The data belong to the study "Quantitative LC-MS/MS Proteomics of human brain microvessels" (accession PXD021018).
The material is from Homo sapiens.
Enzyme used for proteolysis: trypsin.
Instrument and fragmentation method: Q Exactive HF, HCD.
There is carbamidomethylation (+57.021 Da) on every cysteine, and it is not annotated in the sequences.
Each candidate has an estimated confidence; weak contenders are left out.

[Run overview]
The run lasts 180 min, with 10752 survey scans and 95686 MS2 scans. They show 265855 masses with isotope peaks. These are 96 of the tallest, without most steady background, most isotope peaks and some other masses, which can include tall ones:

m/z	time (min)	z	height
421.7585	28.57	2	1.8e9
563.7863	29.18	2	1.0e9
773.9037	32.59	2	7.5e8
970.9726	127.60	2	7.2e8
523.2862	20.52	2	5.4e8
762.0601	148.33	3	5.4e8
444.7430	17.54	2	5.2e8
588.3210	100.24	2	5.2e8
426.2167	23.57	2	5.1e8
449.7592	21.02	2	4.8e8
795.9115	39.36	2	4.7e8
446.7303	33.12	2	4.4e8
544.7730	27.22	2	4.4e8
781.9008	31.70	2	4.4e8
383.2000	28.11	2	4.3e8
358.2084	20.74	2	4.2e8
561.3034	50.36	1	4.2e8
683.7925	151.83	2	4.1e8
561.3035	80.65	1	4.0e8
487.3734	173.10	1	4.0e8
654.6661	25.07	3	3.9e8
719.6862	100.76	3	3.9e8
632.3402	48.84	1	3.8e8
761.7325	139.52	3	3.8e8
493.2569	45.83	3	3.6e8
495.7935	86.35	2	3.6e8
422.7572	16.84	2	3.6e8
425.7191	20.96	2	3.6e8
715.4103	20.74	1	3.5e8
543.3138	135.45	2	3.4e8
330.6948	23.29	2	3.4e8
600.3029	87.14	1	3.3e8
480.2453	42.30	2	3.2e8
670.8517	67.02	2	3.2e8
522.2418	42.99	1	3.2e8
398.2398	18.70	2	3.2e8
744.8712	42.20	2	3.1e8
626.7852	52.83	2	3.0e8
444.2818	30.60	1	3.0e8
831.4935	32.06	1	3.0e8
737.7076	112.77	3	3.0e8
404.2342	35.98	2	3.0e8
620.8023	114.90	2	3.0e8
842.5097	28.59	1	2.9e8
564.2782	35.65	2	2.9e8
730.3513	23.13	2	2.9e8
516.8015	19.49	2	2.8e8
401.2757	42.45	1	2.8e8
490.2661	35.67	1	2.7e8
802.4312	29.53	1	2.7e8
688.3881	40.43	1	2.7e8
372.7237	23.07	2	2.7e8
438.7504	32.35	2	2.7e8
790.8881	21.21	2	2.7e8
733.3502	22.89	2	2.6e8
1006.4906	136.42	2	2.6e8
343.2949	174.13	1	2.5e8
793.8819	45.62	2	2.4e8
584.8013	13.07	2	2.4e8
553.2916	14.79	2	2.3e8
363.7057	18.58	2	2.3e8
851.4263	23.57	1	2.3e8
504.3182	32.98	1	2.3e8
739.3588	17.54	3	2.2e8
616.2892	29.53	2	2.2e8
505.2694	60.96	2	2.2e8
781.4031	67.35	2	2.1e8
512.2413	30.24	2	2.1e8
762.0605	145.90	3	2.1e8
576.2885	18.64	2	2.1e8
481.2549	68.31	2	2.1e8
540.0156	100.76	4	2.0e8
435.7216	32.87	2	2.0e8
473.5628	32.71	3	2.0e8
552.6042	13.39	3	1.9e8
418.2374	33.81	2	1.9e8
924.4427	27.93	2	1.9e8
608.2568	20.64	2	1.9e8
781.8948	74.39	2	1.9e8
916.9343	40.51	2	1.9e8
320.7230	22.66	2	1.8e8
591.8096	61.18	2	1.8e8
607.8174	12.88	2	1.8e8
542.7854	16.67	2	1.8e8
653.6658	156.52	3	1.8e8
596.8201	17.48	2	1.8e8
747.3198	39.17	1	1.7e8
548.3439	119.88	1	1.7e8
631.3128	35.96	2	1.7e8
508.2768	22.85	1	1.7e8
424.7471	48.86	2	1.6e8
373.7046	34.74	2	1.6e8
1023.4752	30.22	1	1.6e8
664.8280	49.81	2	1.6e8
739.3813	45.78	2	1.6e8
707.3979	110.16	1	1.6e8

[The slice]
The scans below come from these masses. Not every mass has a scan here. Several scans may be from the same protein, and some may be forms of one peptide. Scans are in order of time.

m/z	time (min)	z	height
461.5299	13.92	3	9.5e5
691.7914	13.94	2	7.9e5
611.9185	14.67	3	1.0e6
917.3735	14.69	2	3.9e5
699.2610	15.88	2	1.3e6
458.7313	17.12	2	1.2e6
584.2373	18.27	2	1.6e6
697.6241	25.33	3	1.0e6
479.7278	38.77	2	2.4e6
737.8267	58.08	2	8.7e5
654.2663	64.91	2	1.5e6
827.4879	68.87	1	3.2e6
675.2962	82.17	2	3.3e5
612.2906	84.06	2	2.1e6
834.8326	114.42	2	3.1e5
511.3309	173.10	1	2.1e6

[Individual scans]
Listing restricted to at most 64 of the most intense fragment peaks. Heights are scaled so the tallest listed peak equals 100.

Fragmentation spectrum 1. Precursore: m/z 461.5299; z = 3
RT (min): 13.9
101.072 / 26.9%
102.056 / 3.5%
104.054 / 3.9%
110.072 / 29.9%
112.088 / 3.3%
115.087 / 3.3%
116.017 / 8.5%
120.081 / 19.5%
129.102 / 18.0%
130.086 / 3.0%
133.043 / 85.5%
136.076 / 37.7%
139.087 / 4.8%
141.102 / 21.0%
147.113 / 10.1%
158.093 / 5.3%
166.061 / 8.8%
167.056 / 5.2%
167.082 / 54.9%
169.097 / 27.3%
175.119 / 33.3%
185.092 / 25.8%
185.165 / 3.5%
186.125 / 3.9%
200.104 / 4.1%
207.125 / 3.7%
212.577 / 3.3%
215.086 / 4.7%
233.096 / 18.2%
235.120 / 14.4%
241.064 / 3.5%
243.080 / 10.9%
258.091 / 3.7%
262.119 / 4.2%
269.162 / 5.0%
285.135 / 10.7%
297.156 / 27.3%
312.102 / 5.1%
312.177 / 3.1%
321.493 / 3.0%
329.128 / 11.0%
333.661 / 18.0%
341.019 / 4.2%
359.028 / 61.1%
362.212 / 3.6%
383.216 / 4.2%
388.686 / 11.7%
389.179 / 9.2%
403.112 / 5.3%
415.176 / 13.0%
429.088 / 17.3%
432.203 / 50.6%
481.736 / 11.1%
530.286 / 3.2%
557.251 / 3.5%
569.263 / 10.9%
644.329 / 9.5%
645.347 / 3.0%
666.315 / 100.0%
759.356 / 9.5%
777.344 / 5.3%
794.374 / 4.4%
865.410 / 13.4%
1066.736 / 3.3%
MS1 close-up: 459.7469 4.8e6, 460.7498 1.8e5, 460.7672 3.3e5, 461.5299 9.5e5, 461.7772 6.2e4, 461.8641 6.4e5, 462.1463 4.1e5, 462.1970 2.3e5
Interpreted peaks: 175.119 = y1+ | 432.203 = y3+ | 569.263 = y4+ | 285.135 = y4++ | 666.315 = y5+ | 333.661 = y5++ | 794.374 = y6+ | 865.410 = y7+ | 481.736 = y8++ | 321.493 = y8+++ | 158.093 = y1-NH3+ | 415.176 = y3-NH3+ | 777.344 = y6-NH3+ | 389.179 = y6-NH3++ | 243.080 = b2-H2O+ | 403.112 = b3-H2O+ | 102.056 = a1+ | 233.096 = a2+ | 297.156 = internal PAQ | 329.128 = internal CPA | 101.072 = imm. Q | 104.054 = imm. M | 110.072 = imm. H | 112.088 = imm. R-NH3 | 133.043 = imm. C(cam)
Suggested sequence: EMCPAQPHPCR, 99%

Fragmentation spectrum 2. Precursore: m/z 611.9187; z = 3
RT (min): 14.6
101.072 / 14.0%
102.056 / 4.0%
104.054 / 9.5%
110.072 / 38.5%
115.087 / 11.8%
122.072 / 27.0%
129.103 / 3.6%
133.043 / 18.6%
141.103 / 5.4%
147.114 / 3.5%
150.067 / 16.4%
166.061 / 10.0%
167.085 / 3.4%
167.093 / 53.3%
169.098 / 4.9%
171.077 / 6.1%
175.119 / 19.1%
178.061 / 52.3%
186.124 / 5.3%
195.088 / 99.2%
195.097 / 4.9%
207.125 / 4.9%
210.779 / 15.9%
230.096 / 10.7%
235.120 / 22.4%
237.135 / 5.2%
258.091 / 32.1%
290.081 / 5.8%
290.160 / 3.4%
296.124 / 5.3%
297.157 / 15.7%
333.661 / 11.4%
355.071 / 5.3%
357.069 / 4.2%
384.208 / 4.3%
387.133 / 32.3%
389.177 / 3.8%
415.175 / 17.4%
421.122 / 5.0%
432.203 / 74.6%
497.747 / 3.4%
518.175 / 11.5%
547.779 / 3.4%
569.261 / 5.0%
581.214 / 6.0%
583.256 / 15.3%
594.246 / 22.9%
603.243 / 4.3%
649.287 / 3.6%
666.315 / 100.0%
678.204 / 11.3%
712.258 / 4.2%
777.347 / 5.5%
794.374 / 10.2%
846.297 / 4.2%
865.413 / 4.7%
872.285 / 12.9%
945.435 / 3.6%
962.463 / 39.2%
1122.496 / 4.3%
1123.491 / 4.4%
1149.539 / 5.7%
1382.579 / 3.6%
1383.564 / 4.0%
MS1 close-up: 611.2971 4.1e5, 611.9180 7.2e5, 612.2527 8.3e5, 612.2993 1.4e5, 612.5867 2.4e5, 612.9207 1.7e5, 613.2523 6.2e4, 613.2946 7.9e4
Against scan 1, the neutral mass is about 451.17 Da heavier. Recurring here: that scan's y1+, y3+, y4+, y5+, y5++, y6+ and y7+.
Interpreted peaks: 175.119 = y1+ | 432.203 = y3+ | 569.261 = y4+ | 666.315 = y5+ | 333.661 = y5++ | 794.374 = y6+ | 865.413 = y7+ | 962.463 = y8+ | 1122.496 = y9+ | 1382.579 = y11+ | 195.088 = b2+ | 581.214 = b5+ | 712.258 = b6+ | 872.285 = b7+ | 415.175 = y3-NH3+ | 649.287 = y5-NH3+ | 777.347 = y6-NH3+ | 389.177 = y6-NH3++ | 945.435 = y8-NH3+ | 167.093 = a2+ | 141.103 = internal PA-CO | 169.098 = internal PA | 207.125 = internal HP-CO | 230.096 = internal PC-CO | 235.120 = internal HP | 258.091 = internal PC | 290.081 = internal CE | 297.157 = internal PAQ | 387.133 = internal PCE | 421.122 = internal CEM | 518.175 = internal PCEM | 678.204 = internal PCEMC | 101.072 = imm. Q | 102.056 = imm. E | 104.054 = imm. M | 110.072 = imm. H | 133.043 = imm. C(cam) | 1123.491 = y9+ M+1
Suggested sequence: GHPCEMCPAQPHPCR, 99%

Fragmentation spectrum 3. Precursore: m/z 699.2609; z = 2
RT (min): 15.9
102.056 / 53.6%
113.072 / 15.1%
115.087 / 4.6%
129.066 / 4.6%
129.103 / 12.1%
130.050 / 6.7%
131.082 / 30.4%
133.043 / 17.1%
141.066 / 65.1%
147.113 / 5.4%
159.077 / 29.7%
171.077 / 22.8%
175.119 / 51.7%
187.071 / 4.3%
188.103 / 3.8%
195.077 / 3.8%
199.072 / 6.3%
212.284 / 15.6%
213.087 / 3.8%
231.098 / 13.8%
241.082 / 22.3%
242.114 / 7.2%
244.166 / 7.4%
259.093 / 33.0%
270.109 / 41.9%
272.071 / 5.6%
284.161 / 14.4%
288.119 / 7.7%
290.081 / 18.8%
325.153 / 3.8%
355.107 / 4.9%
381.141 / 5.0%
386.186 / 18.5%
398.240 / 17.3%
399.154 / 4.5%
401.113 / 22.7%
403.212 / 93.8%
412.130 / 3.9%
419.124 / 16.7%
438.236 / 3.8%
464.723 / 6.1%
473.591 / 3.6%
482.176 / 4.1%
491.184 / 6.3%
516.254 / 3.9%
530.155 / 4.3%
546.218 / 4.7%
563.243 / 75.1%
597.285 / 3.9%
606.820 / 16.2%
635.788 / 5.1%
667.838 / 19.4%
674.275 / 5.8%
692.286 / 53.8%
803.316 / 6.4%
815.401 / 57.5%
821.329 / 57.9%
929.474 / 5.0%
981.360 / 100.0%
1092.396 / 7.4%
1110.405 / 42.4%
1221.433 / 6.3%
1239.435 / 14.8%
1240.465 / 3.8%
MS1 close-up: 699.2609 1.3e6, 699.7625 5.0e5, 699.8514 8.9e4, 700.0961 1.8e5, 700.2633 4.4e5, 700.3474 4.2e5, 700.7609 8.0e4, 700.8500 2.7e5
Interpreted peaks: 175.119 = y1+ | 403.212 = y3+ | 563.243 = y4+ | 692.286 = y5+ | 821.329 = y6+ | 981.360 = y7+ | 491.184 = y7++ | 1110.405 = y8+ | 1239.435 = y9+ | 159.077 = b2+ | 288.119 = b3+ | 386.186 = y3-NH3+ | 546.218 = y4-NH3+ | 674.275 = y5-H2O+ | 803.316 = y6-H2O+ | 482.176 = y7-H2O++ | 1092.396 = y8-H2O+ | 1221.433 = y9-H2O+ | 141.066 = b2-H2O+ | 270.109 = b3-H2O+ | 399.154 = b4-H2O+ | 131.082 = a2+ | 213.087 = internal TE-H2O | 231.098 = internal TE | 241.082 = internal EE-H2O | 259.093 = internal EE | 272.071 = internal EC-H2O | 290.081 = internal EC | 401.113 = internal EEC-H2O | 419.124 = internal EEC | 102.056 = imm. E | 133.043 = imm. C(cam)
Suggested sequence: GTEECEECPMR, 99%

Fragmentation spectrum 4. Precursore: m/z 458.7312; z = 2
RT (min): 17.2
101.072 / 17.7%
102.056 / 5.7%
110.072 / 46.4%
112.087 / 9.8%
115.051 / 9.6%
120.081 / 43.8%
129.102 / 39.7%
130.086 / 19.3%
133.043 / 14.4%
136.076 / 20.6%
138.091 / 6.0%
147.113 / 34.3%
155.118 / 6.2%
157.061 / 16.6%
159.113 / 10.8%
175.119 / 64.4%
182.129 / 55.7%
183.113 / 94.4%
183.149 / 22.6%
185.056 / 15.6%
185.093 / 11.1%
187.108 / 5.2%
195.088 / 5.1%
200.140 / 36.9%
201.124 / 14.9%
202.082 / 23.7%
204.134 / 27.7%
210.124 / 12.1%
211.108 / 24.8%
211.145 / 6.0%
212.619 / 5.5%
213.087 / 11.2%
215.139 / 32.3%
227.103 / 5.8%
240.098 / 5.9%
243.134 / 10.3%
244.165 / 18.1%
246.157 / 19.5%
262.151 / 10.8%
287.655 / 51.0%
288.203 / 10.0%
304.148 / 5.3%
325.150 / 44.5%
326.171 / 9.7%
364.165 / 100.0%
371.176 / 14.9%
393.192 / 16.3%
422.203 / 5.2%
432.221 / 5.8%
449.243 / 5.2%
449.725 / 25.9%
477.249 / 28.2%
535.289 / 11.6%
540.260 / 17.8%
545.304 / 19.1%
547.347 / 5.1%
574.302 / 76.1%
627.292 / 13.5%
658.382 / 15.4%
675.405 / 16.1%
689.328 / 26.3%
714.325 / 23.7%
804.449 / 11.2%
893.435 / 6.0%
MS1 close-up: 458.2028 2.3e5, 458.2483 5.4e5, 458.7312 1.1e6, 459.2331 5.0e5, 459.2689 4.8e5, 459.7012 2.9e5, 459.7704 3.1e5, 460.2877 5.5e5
Interpreted peaks: 147.113 = y1+ | 204.134 = y2+ | 364.165 = y3+ | 477.249 = y4+ | 574.302 = y5+ | 287.655 = y5++ | 689.328 = y6+ | 129.102 = y1-H2O+ | 130.086 = y1-NH3+ | 187.108 = y2-NH3+ | 210.124 = b2-H2O+ | 211.108 = b2-NH3+ | 325.150 = b3-H2O+ | 422.203 = b4-H2O+ | 535.289 = b5-H2O+ | 101.072 = a1+ | 200.140 = a2+ | 449.725 = prec-H2O++ | 326.171 = internal DPI | 371.176 = internal PIC | 133.043 = imm. C(cam)
Suggested sequence: QVDPICGK, 99%

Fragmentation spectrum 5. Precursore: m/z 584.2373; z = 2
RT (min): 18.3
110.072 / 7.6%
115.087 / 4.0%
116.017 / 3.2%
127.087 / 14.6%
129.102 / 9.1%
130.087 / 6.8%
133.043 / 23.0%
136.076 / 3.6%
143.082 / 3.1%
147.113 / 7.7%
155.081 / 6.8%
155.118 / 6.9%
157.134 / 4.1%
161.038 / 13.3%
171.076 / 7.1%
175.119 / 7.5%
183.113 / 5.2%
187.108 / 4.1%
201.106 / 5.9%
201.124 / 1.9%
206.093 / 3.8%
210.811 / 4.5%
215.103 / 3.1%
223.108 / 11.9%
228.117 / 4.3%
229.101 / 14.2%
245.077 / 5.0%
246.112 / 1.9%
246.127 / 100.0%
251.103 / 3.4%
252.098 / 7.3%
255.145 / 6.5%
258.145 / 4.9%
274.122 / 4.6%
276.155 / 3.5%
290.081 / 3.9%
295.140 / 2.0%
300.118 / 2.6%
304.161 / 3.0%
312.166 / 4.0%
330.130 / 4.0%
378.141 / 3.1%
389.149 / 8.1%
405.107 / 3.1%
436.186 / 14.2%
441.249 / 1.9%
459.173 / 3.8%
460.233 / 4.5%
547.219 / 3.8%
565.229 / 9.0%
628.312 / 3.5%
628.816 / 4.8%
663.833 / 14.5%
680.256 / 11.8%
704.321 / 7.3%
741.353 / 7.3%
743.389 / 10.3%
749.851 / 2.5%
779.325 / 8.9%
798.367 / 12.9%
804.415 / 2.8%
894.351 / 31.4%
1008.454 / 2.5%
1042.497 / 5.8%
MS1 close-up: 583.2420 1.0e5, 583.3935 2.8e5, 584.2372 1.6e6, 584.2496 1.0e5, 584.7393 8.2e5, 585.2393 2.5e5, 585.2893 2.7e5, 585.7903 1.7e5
Interpreted peaks: 147.113 = y1+ | 276.155 = y2+ | 436.186 = y3+ | 565.229 = y4+ | 680.256 = y5+ | 779.325 = y6+ | 894.351 = y7+ | 274.122 = b2+ | 389.149 = b3+ | 129.102 = y1-H2O+ | 130.087 = y1-NH3+ | 258.145 = y2-H2O+ | 547.219 = y4-H2O+ | 133.043 = a1+ | 246.127 = a2+ | 187.108 = internal DV-CO | 215.103 = internal DV | 245.077 = internal DE | 290.081 = internal EC | 330.130 = internal DVD | 405.107 = internal DEC | 459.173 = internal DVDE
Suggested sequence: CIDVDECEK, 99%

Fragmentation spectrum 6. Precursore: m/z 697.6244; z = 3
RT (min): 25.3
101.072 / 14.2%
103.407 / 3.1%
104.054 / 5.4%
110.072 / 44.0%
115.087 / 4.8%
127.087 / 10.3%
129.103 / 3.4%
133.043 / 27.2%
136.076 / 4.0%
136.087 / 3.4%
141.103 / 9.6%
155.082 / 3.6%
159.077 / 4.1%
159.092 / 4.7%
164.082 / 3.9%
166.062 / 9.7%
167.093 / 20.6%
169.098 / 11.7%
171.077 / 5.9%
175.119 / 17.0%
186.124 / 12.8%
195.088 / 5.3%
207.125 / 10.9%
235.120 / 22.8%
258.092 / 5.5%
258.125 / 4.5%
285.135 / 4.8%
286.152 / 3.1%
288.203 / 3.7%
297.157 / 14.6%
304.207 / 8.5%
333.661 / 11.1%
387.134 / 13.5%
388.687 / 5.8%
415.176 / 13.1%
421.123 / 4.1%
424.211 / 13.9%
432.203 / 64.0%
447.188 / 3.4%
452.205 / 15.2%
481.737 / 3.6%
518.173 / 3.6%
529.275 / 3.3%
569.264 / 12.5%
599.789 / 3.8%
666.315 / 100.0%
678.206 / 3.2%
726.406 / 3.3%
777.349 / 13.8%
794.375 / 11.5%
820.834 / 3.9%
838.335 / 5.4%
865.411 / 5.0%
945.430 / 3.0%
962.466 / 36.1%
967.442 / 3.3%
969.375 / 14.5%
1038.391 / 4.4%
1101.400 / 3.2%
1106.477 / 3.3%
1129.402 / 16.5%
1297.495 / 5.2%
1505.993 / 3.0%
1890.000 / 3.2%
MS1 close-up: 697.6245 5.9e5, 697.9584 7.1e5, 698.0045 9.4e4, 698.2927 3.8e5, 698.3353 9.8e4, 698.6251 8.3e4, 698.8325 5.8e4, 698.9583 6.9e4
Against scan 2, this peptide measures about 257.12 Da heavier. The peaks in common include that scan's y1+, y3+, y4+, y5+, y5++, y6+, y7+ and y8+. Moved by the same mass: that scan's b2+ to 452.205 (b4+ here), b5+ to 838.335 (b7+ here), b6+ to 969.375 (b8+ here), b7+ to 1129.402 (b9+ here).
Interpreted peaks: 175.119 = y1+ | 432.203 = y3+ | 569.264 = y4+ | 285.135 = y4++ | 666.315 = y5+ | 333.661 = y5++ | 794.375 = y6+ | 865.411 = y7+ | 962.466 = y8+ | 481.737 = y8++ | 258.125 = b2+ | 452.205 = b4+ | 838.335 = b7+ | 969.375 = b8+ | 1129.402 = b9+ | 1297.495 = b11+ | 415.176 = y3-NH3+ | 777.349 = y6-NH3+ | 945.430 = y8-NH3+ | 424.211 = a4+ | 141.103 = internal PA-CO | 167.093 = internal GH-CO | 169.098 = internal PA | 195.088 = internal GH | 207.125 = internal HP-CO | 235.120 = internal HP | 258.092 = internal PC | 297.157 = internal PAQ | 387.134 = internal PCE | 421.123 = internal CEM | 518.173 = internal PCEM | 678.206 = internal PCEMC | 101.072 = imm. Q | 104.054 = imm. M | 110.072 = imm. H | 133.043 = imm. C(cam) | 159.092 = imm. W
Suggested sequence: AWGHPCEMCPAQPHPCR, 99%

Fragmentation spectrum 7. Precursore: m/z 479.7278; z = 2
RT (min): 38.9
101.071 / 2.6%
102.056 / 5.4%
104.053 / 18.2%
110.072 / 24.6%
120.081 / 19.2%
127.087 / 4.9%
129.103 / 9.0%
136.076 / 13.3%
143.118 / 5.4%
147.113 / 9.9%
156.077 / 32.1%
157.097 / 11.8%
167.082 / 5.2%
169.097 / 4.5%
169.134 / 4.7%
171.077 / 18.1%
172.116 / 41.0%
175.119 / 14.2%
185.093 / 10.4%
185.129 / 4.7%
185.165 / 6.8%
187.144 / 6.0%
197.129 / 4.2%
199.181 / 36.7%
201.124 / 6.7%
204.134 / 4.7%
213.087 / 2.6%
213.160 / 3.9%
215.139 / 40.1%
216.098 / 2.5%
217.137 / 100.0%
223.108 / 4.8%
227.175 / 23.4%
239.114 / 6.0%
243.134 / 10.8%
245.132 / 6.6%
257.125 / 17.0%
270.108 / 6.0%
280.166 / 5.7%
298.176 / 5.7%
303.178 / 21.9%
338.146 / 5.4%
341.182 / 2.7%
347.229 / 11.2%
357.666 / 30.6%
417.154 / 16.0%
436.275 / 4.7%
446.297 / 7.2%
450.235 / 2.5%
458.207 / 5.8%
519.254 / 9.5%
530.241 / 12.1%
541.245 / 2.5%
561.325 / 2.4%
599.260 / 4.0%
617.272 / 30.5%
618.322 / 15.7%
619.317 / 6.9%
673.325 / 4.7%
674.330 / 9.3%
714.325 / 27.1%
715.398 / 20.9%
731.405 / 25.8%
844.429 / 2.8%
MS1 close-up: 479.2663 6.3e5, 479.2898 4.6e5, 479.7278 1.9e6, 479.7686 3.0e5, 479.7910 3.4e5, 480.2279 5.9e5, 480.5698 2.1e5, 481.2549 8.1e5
Interpreted peaks: 156.077 = y1+ | 257.125 = y2+ | 417.154 = y3+ | 530.241 = y4+ | 617.272 = y5+ | 714.325 = y6+ | 357.666 = y6++ | 245.132 = b2+ | 239.114 = y2-H2O+ | 599.260 = y5-H2O+ | 217.137 = a2+ | 280.166 = internal IPS-H2O | 298.176 = internal IPS | 458.207 = internal PSLC | 104.053 = imm. M | 110.072 = imm. H
Suggested sequence: MIPSLCTH, 99%

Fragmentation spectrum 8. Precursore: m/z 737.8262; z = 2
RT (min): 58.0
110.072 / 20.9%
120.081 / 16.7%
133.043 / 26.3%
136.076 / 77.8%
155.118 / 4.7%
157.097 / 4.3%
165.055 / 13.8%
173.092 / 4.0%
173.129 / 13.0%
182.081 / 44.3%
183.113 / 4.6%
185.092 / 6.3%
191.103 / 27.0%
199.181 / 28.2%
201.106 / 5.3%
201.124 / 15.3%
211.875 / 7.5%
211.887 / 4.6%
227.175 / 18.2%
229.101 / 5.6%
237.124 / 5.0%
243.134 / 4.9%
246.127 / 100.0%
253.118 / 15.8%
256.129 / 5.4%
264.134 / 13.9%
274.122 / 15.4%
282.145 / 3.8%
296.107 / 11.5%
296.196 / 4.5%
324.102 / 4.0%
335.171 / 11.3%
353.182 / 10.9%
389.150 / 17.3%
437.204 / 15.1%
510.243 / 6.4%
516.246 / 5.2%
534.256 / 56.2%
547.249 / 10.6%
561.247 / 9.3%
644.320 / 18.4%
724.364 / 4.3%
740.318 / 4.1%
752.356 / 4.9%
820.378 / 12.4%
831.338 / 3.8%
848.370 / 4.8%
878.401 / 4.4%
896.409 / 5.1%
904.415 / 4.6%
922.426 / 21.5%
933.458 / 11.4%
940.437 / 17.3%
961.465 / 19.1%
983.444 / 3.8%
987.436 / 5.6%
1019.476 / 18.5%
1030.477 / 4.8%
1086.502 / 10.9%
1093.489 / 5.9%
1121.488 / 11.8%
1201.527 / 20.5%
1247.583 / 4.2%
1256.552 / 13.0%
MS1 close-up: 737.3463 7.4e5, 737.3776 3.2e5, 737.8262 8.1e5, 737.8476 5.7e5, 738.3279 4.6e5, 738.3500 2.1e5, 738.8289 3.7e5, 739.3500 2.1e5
Interpreted peaks: 191.103 = y2+ | 831.338 = y7+ | 987.436 = y8+ | 1086.502 = y9+ | 1201.527 = y10+ | 274.122 = b2+ | 389.150 = b3+ | 644.320 = b5+ | 961.465 = b8+ | 1121.488 = b9+ | 561.247 = b9++ | 173.092 = y2-H2O+ | 133.043 = a1+ | 246.127 = a2+ | 933.458 = a8+ | 1093.489 = a9+ | 296.107 = internal YC-CO | 324.102 = internal YC | 136.076 = imm. Y
Suggested sequence: CIDVRPGYCYTA, 99%

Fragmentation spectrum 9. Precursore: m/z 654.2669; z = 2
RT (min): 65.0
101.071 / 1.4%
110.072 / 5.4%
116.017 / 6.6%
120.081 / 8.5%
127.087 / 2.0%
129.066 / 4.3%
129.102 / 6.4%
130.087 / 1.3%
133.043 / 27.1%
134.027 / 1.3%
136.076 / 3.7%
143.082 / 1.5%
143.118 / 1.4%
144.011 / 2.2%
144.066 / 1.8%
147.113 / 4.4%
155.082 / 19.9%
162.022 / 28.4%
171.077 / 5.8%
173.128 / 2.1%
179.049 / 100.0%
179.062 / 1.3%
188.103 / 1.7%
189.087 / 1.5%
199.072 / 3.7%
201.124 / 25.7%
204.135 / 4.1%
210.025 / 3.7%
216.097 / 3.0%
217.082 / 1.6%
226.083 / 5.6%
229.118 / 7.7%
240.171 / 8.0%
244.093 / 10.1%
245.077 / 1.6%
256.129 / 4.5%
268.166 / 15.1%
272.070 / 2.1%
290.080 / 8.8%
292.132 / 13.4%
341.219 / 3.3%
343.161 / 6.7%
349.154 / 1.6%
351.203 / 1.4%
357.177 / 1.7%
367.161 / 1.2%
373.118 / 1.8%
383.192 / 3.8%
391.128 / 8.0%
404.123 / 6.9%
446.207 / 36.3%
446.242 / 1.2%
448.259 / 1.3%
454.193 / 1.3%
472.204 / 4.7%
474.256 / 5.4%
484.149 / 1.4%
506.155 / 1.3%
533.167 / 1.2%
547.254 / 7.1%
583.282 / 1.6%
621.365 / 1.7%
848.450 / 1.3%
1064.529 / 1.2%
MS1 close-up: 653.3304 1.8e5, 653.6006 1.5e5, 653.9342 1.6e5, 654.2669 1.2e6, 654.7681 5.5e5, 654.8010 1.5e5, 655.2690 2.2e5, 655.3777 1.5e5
Interpreted peaks: 179.049 = y1+ | 292.132 = y2+ | 349.154 = y3+ | 446.207 = y4+ | 547.254 = y5+ | 229.118 = b2+ | 343.161 = b3+ | 472.204 = b4+ | 454.193 = b4-H2O+ | 201.124 = a2+ | 127.087 = internal PG-CO | 155.082 = internal PG | 216.097 = internal NE-CO | 226.083 = internal NE-H2O | 244.093 = internal NE | 256.129 = internal TPG | 268.166 = internal PGI | 272.070 = internal EC-H2O | 290.080 = internal EC | 357.177 = internal INE | 373.118 = internal CET-H2O | 391.128 = internal CET | 404.123 = internal NEC | 533.167 = internal NECE | 133.043 = imm. C(cam)
Suggested sequence: DINECETPGIC, 99%

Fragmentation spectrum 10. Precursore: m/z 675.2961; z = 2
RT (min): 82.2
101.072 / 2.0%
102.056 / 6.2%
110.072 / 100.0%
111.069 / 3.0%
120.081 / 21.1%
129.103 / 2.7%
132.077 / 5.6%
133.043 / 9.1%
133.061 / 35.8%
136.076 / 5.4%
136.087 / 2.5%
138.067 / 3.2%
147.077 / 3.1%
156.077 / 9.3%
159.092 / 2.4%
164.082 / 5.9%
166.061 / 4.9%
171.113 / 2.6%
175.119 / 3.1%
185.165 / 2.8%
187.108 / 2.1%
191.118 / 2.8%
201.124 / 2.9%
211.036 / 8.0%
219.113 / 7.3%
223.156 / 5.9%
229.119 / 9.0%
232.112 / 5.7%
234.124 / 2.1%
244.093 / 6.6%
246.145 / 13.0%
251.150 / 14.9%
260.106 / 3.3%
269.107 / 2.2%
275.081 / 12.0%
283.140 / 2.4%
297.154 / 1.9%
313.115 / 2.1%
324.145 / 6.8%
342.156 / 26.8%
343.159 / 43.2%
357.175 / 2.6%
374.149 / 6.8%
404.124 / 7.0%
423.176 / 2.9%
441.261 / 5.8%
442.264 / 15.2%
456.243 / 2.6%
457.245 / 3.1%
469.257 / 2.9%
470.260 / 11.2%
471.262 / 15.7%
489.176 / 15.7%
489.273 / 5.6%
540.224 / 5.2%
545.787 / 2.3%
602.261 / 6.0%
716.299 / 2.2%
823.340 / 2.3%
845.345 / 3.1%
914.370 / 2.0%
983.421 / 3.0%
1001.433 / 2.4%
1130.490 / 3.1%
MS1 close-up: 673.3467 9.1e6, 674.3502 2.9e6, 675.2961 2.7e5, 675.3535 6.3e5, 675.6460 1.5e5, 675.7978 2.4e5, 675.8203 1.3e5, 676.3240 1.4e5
Interpreted peaks: 133.061 = y1+ | 246.145 = y2+ | 275.081 = b2+ | 374.149 = b3+ | 489.176 = b4+ | 602.261 = b5+ | 716.299 = b6+ | 845.345 = b7+ | 229.119 = y2-NH3+ | 102.056 = imm. E | 133.043 = imm. C(cam)
Suggested sequence: NCVDINECVLN, 99%

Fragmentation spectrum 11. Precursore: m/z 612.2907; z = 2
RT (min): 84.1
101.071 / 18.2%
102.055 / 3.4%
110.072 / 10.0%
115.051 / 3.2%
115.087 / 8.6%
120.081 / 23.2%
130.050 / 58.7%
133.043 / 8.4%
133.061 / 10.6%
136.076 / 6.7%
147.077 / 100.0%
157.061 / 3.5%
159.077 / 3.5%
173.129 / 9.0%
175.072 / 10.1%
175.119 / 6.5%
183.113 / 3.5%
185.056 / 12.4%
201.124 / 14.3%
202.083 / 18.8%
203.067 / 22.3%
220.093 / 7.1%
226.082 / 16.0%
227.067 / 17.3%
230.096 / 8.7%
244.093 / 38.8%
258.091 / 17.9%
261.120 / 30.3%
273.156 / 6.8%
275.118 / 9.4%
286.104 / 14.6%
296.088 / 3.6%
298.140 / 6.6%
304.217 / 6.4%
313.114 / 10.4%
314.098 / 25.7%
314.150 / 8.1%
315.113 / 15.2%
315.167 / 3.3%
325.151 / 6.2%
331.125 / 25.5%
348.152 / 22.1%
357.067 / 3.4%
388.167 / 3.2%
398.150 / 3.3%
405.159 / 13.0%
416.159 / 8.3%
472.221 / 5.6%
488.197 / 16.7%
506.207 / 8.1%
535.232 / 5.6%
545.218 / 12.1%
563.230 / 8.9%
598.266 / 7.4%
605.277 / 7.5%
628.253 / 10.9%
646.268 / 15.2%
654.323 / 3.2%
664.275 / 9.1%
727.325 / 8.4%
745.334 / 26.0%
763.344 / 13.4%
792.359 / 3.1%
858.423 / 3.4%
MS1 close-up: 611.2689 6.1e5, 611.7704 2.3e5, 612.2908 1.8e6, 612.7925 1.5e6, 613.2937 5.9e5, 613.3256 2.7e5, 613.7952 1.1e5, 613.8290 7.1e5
Interpreted peaks: 147.077 = y1+ | 261.120 = y2+ | 348.152 = y3+ | 159.077 = b2+ | 416.159 = b4+ | 563.230 = b5+ | 664.275 = b6+ | 763.344 = b7+ | 130.050 = y1-NH3+ | 244.093 = y2-NH3+ | 331.125 = y3-NH3+ | 398.150 = b4-H2O+ | 545.218 = b5-H2O+ | 646.268 = b6-H2O+ | 745.334 = b7-H2O+ | 858.423 = b8-H2O+ | 388.167 = a4+ | 535.232 = a5+ | 173.129 = internal TV-CO | 183.113 = internal TV-H2O | 201.124 = internal TV | 202.083 = internal SN | 230.096 = internal PC-CO | 258.091 = internal PC | 315.113 = internal GPC | 315.167 = internal ISN | 405.159 = internal PCF | 506.207 = internal PCFT | 605.277 = internal PCFTV | 101.071 = imm. Q | 120.081 = imm. F | 133.043 = imm. C(cam)
Suggested sequence: TGPCFTVISNQ, 99%

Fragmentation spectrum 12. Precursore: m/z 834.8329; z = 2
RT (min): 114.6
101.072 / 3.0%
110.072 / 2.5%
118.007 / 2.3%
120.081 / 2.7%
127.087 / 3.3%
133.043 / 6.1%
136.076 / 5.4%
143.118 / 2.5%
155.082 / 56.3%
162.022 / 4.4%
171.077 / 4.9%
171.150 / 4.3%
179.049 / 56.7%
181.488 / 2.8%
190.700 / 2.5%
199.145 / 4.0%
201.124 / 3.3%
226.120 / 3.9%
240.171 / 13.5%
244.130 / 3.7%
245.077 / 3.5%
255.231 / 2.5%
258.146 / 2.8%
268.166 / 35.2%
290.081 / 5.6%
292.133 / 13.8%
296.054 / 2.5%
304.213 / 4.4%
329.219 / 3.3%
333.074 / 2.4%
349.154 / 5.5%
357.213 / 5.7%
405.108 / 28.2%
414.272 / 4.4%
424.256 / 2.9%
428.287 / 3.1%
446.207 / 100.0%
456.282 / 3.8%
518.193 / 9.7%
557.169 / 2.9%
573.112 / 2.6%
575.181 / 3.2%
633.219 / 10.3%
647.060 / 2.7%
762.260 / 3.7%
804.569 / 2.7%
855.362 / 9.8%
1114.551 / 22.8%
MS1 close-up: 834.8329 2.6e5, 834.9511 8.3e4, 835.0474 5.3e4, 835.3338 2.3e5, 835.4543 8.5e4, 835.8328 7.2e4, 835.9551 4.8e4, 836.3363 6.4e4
Interpreted peaks: 179.049 = y1+ | 292.133 = y2+ | 349.154 = y3+ | 446.207 = y4+ | 290.081 = b2+ | 405.108 = b3+ | 518.193 = b4+ | 633.219 = b5+ | 762.260 = b6+ | 133.043 = a1+ | 127.087 = internal PG-CO | 155.082 = internal PG | 245.077 = internal ED | 268.166 = internal IPG
Suggested sequence: CEDIDECSTIPGIC, 99%

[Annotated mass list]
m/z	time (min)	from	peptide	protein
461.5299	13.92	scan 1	EMCPAQPHPCR	FBN1
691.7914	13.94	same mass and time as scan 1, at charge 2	EMCPAQPHPCR	FBN1
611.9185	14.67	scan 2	GHPCEMCPAQPHPCR	FBN1
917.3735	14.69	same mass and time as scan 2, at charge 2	GHPCEMCPAQPHPCR	FBN1
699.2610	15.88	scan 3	GTEECEECPMR	FBN1
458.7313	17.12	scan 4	QVDPICGK	FBN1
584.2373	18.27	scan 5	CIDVDECEK	FBN1
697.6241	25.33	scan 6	AWGHPCEMCPAQPHPCR	FBN1
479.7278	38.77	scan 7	MIPSLCTH	FBN1
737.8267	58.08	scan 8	CIDVRPGYCYTA	FBN1
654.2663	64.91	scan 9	DINECETPGIC	FBN1
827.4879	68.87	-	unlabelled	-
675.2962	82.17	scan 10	NCVDINECVLN	FBN1
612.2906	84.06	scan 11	TGPCFTVISNQ	FBN1
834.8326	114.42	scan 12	CEDIDECSTIPGIC	FBN1
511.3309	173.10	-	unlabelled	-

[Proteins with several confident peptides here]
- Scans 1, 2, 3, 4, 5, 6, 7, 8, 9, 10, 11 and 12: 12 peptides of Fibrillin-1 (FBN1, P35555). These scans cover residues 183-193, 216-232, 286-299, 328-339, 488-496, 613-623, 762-772, 891-898, 989-999 and 1034-1041 of its 2871 residues.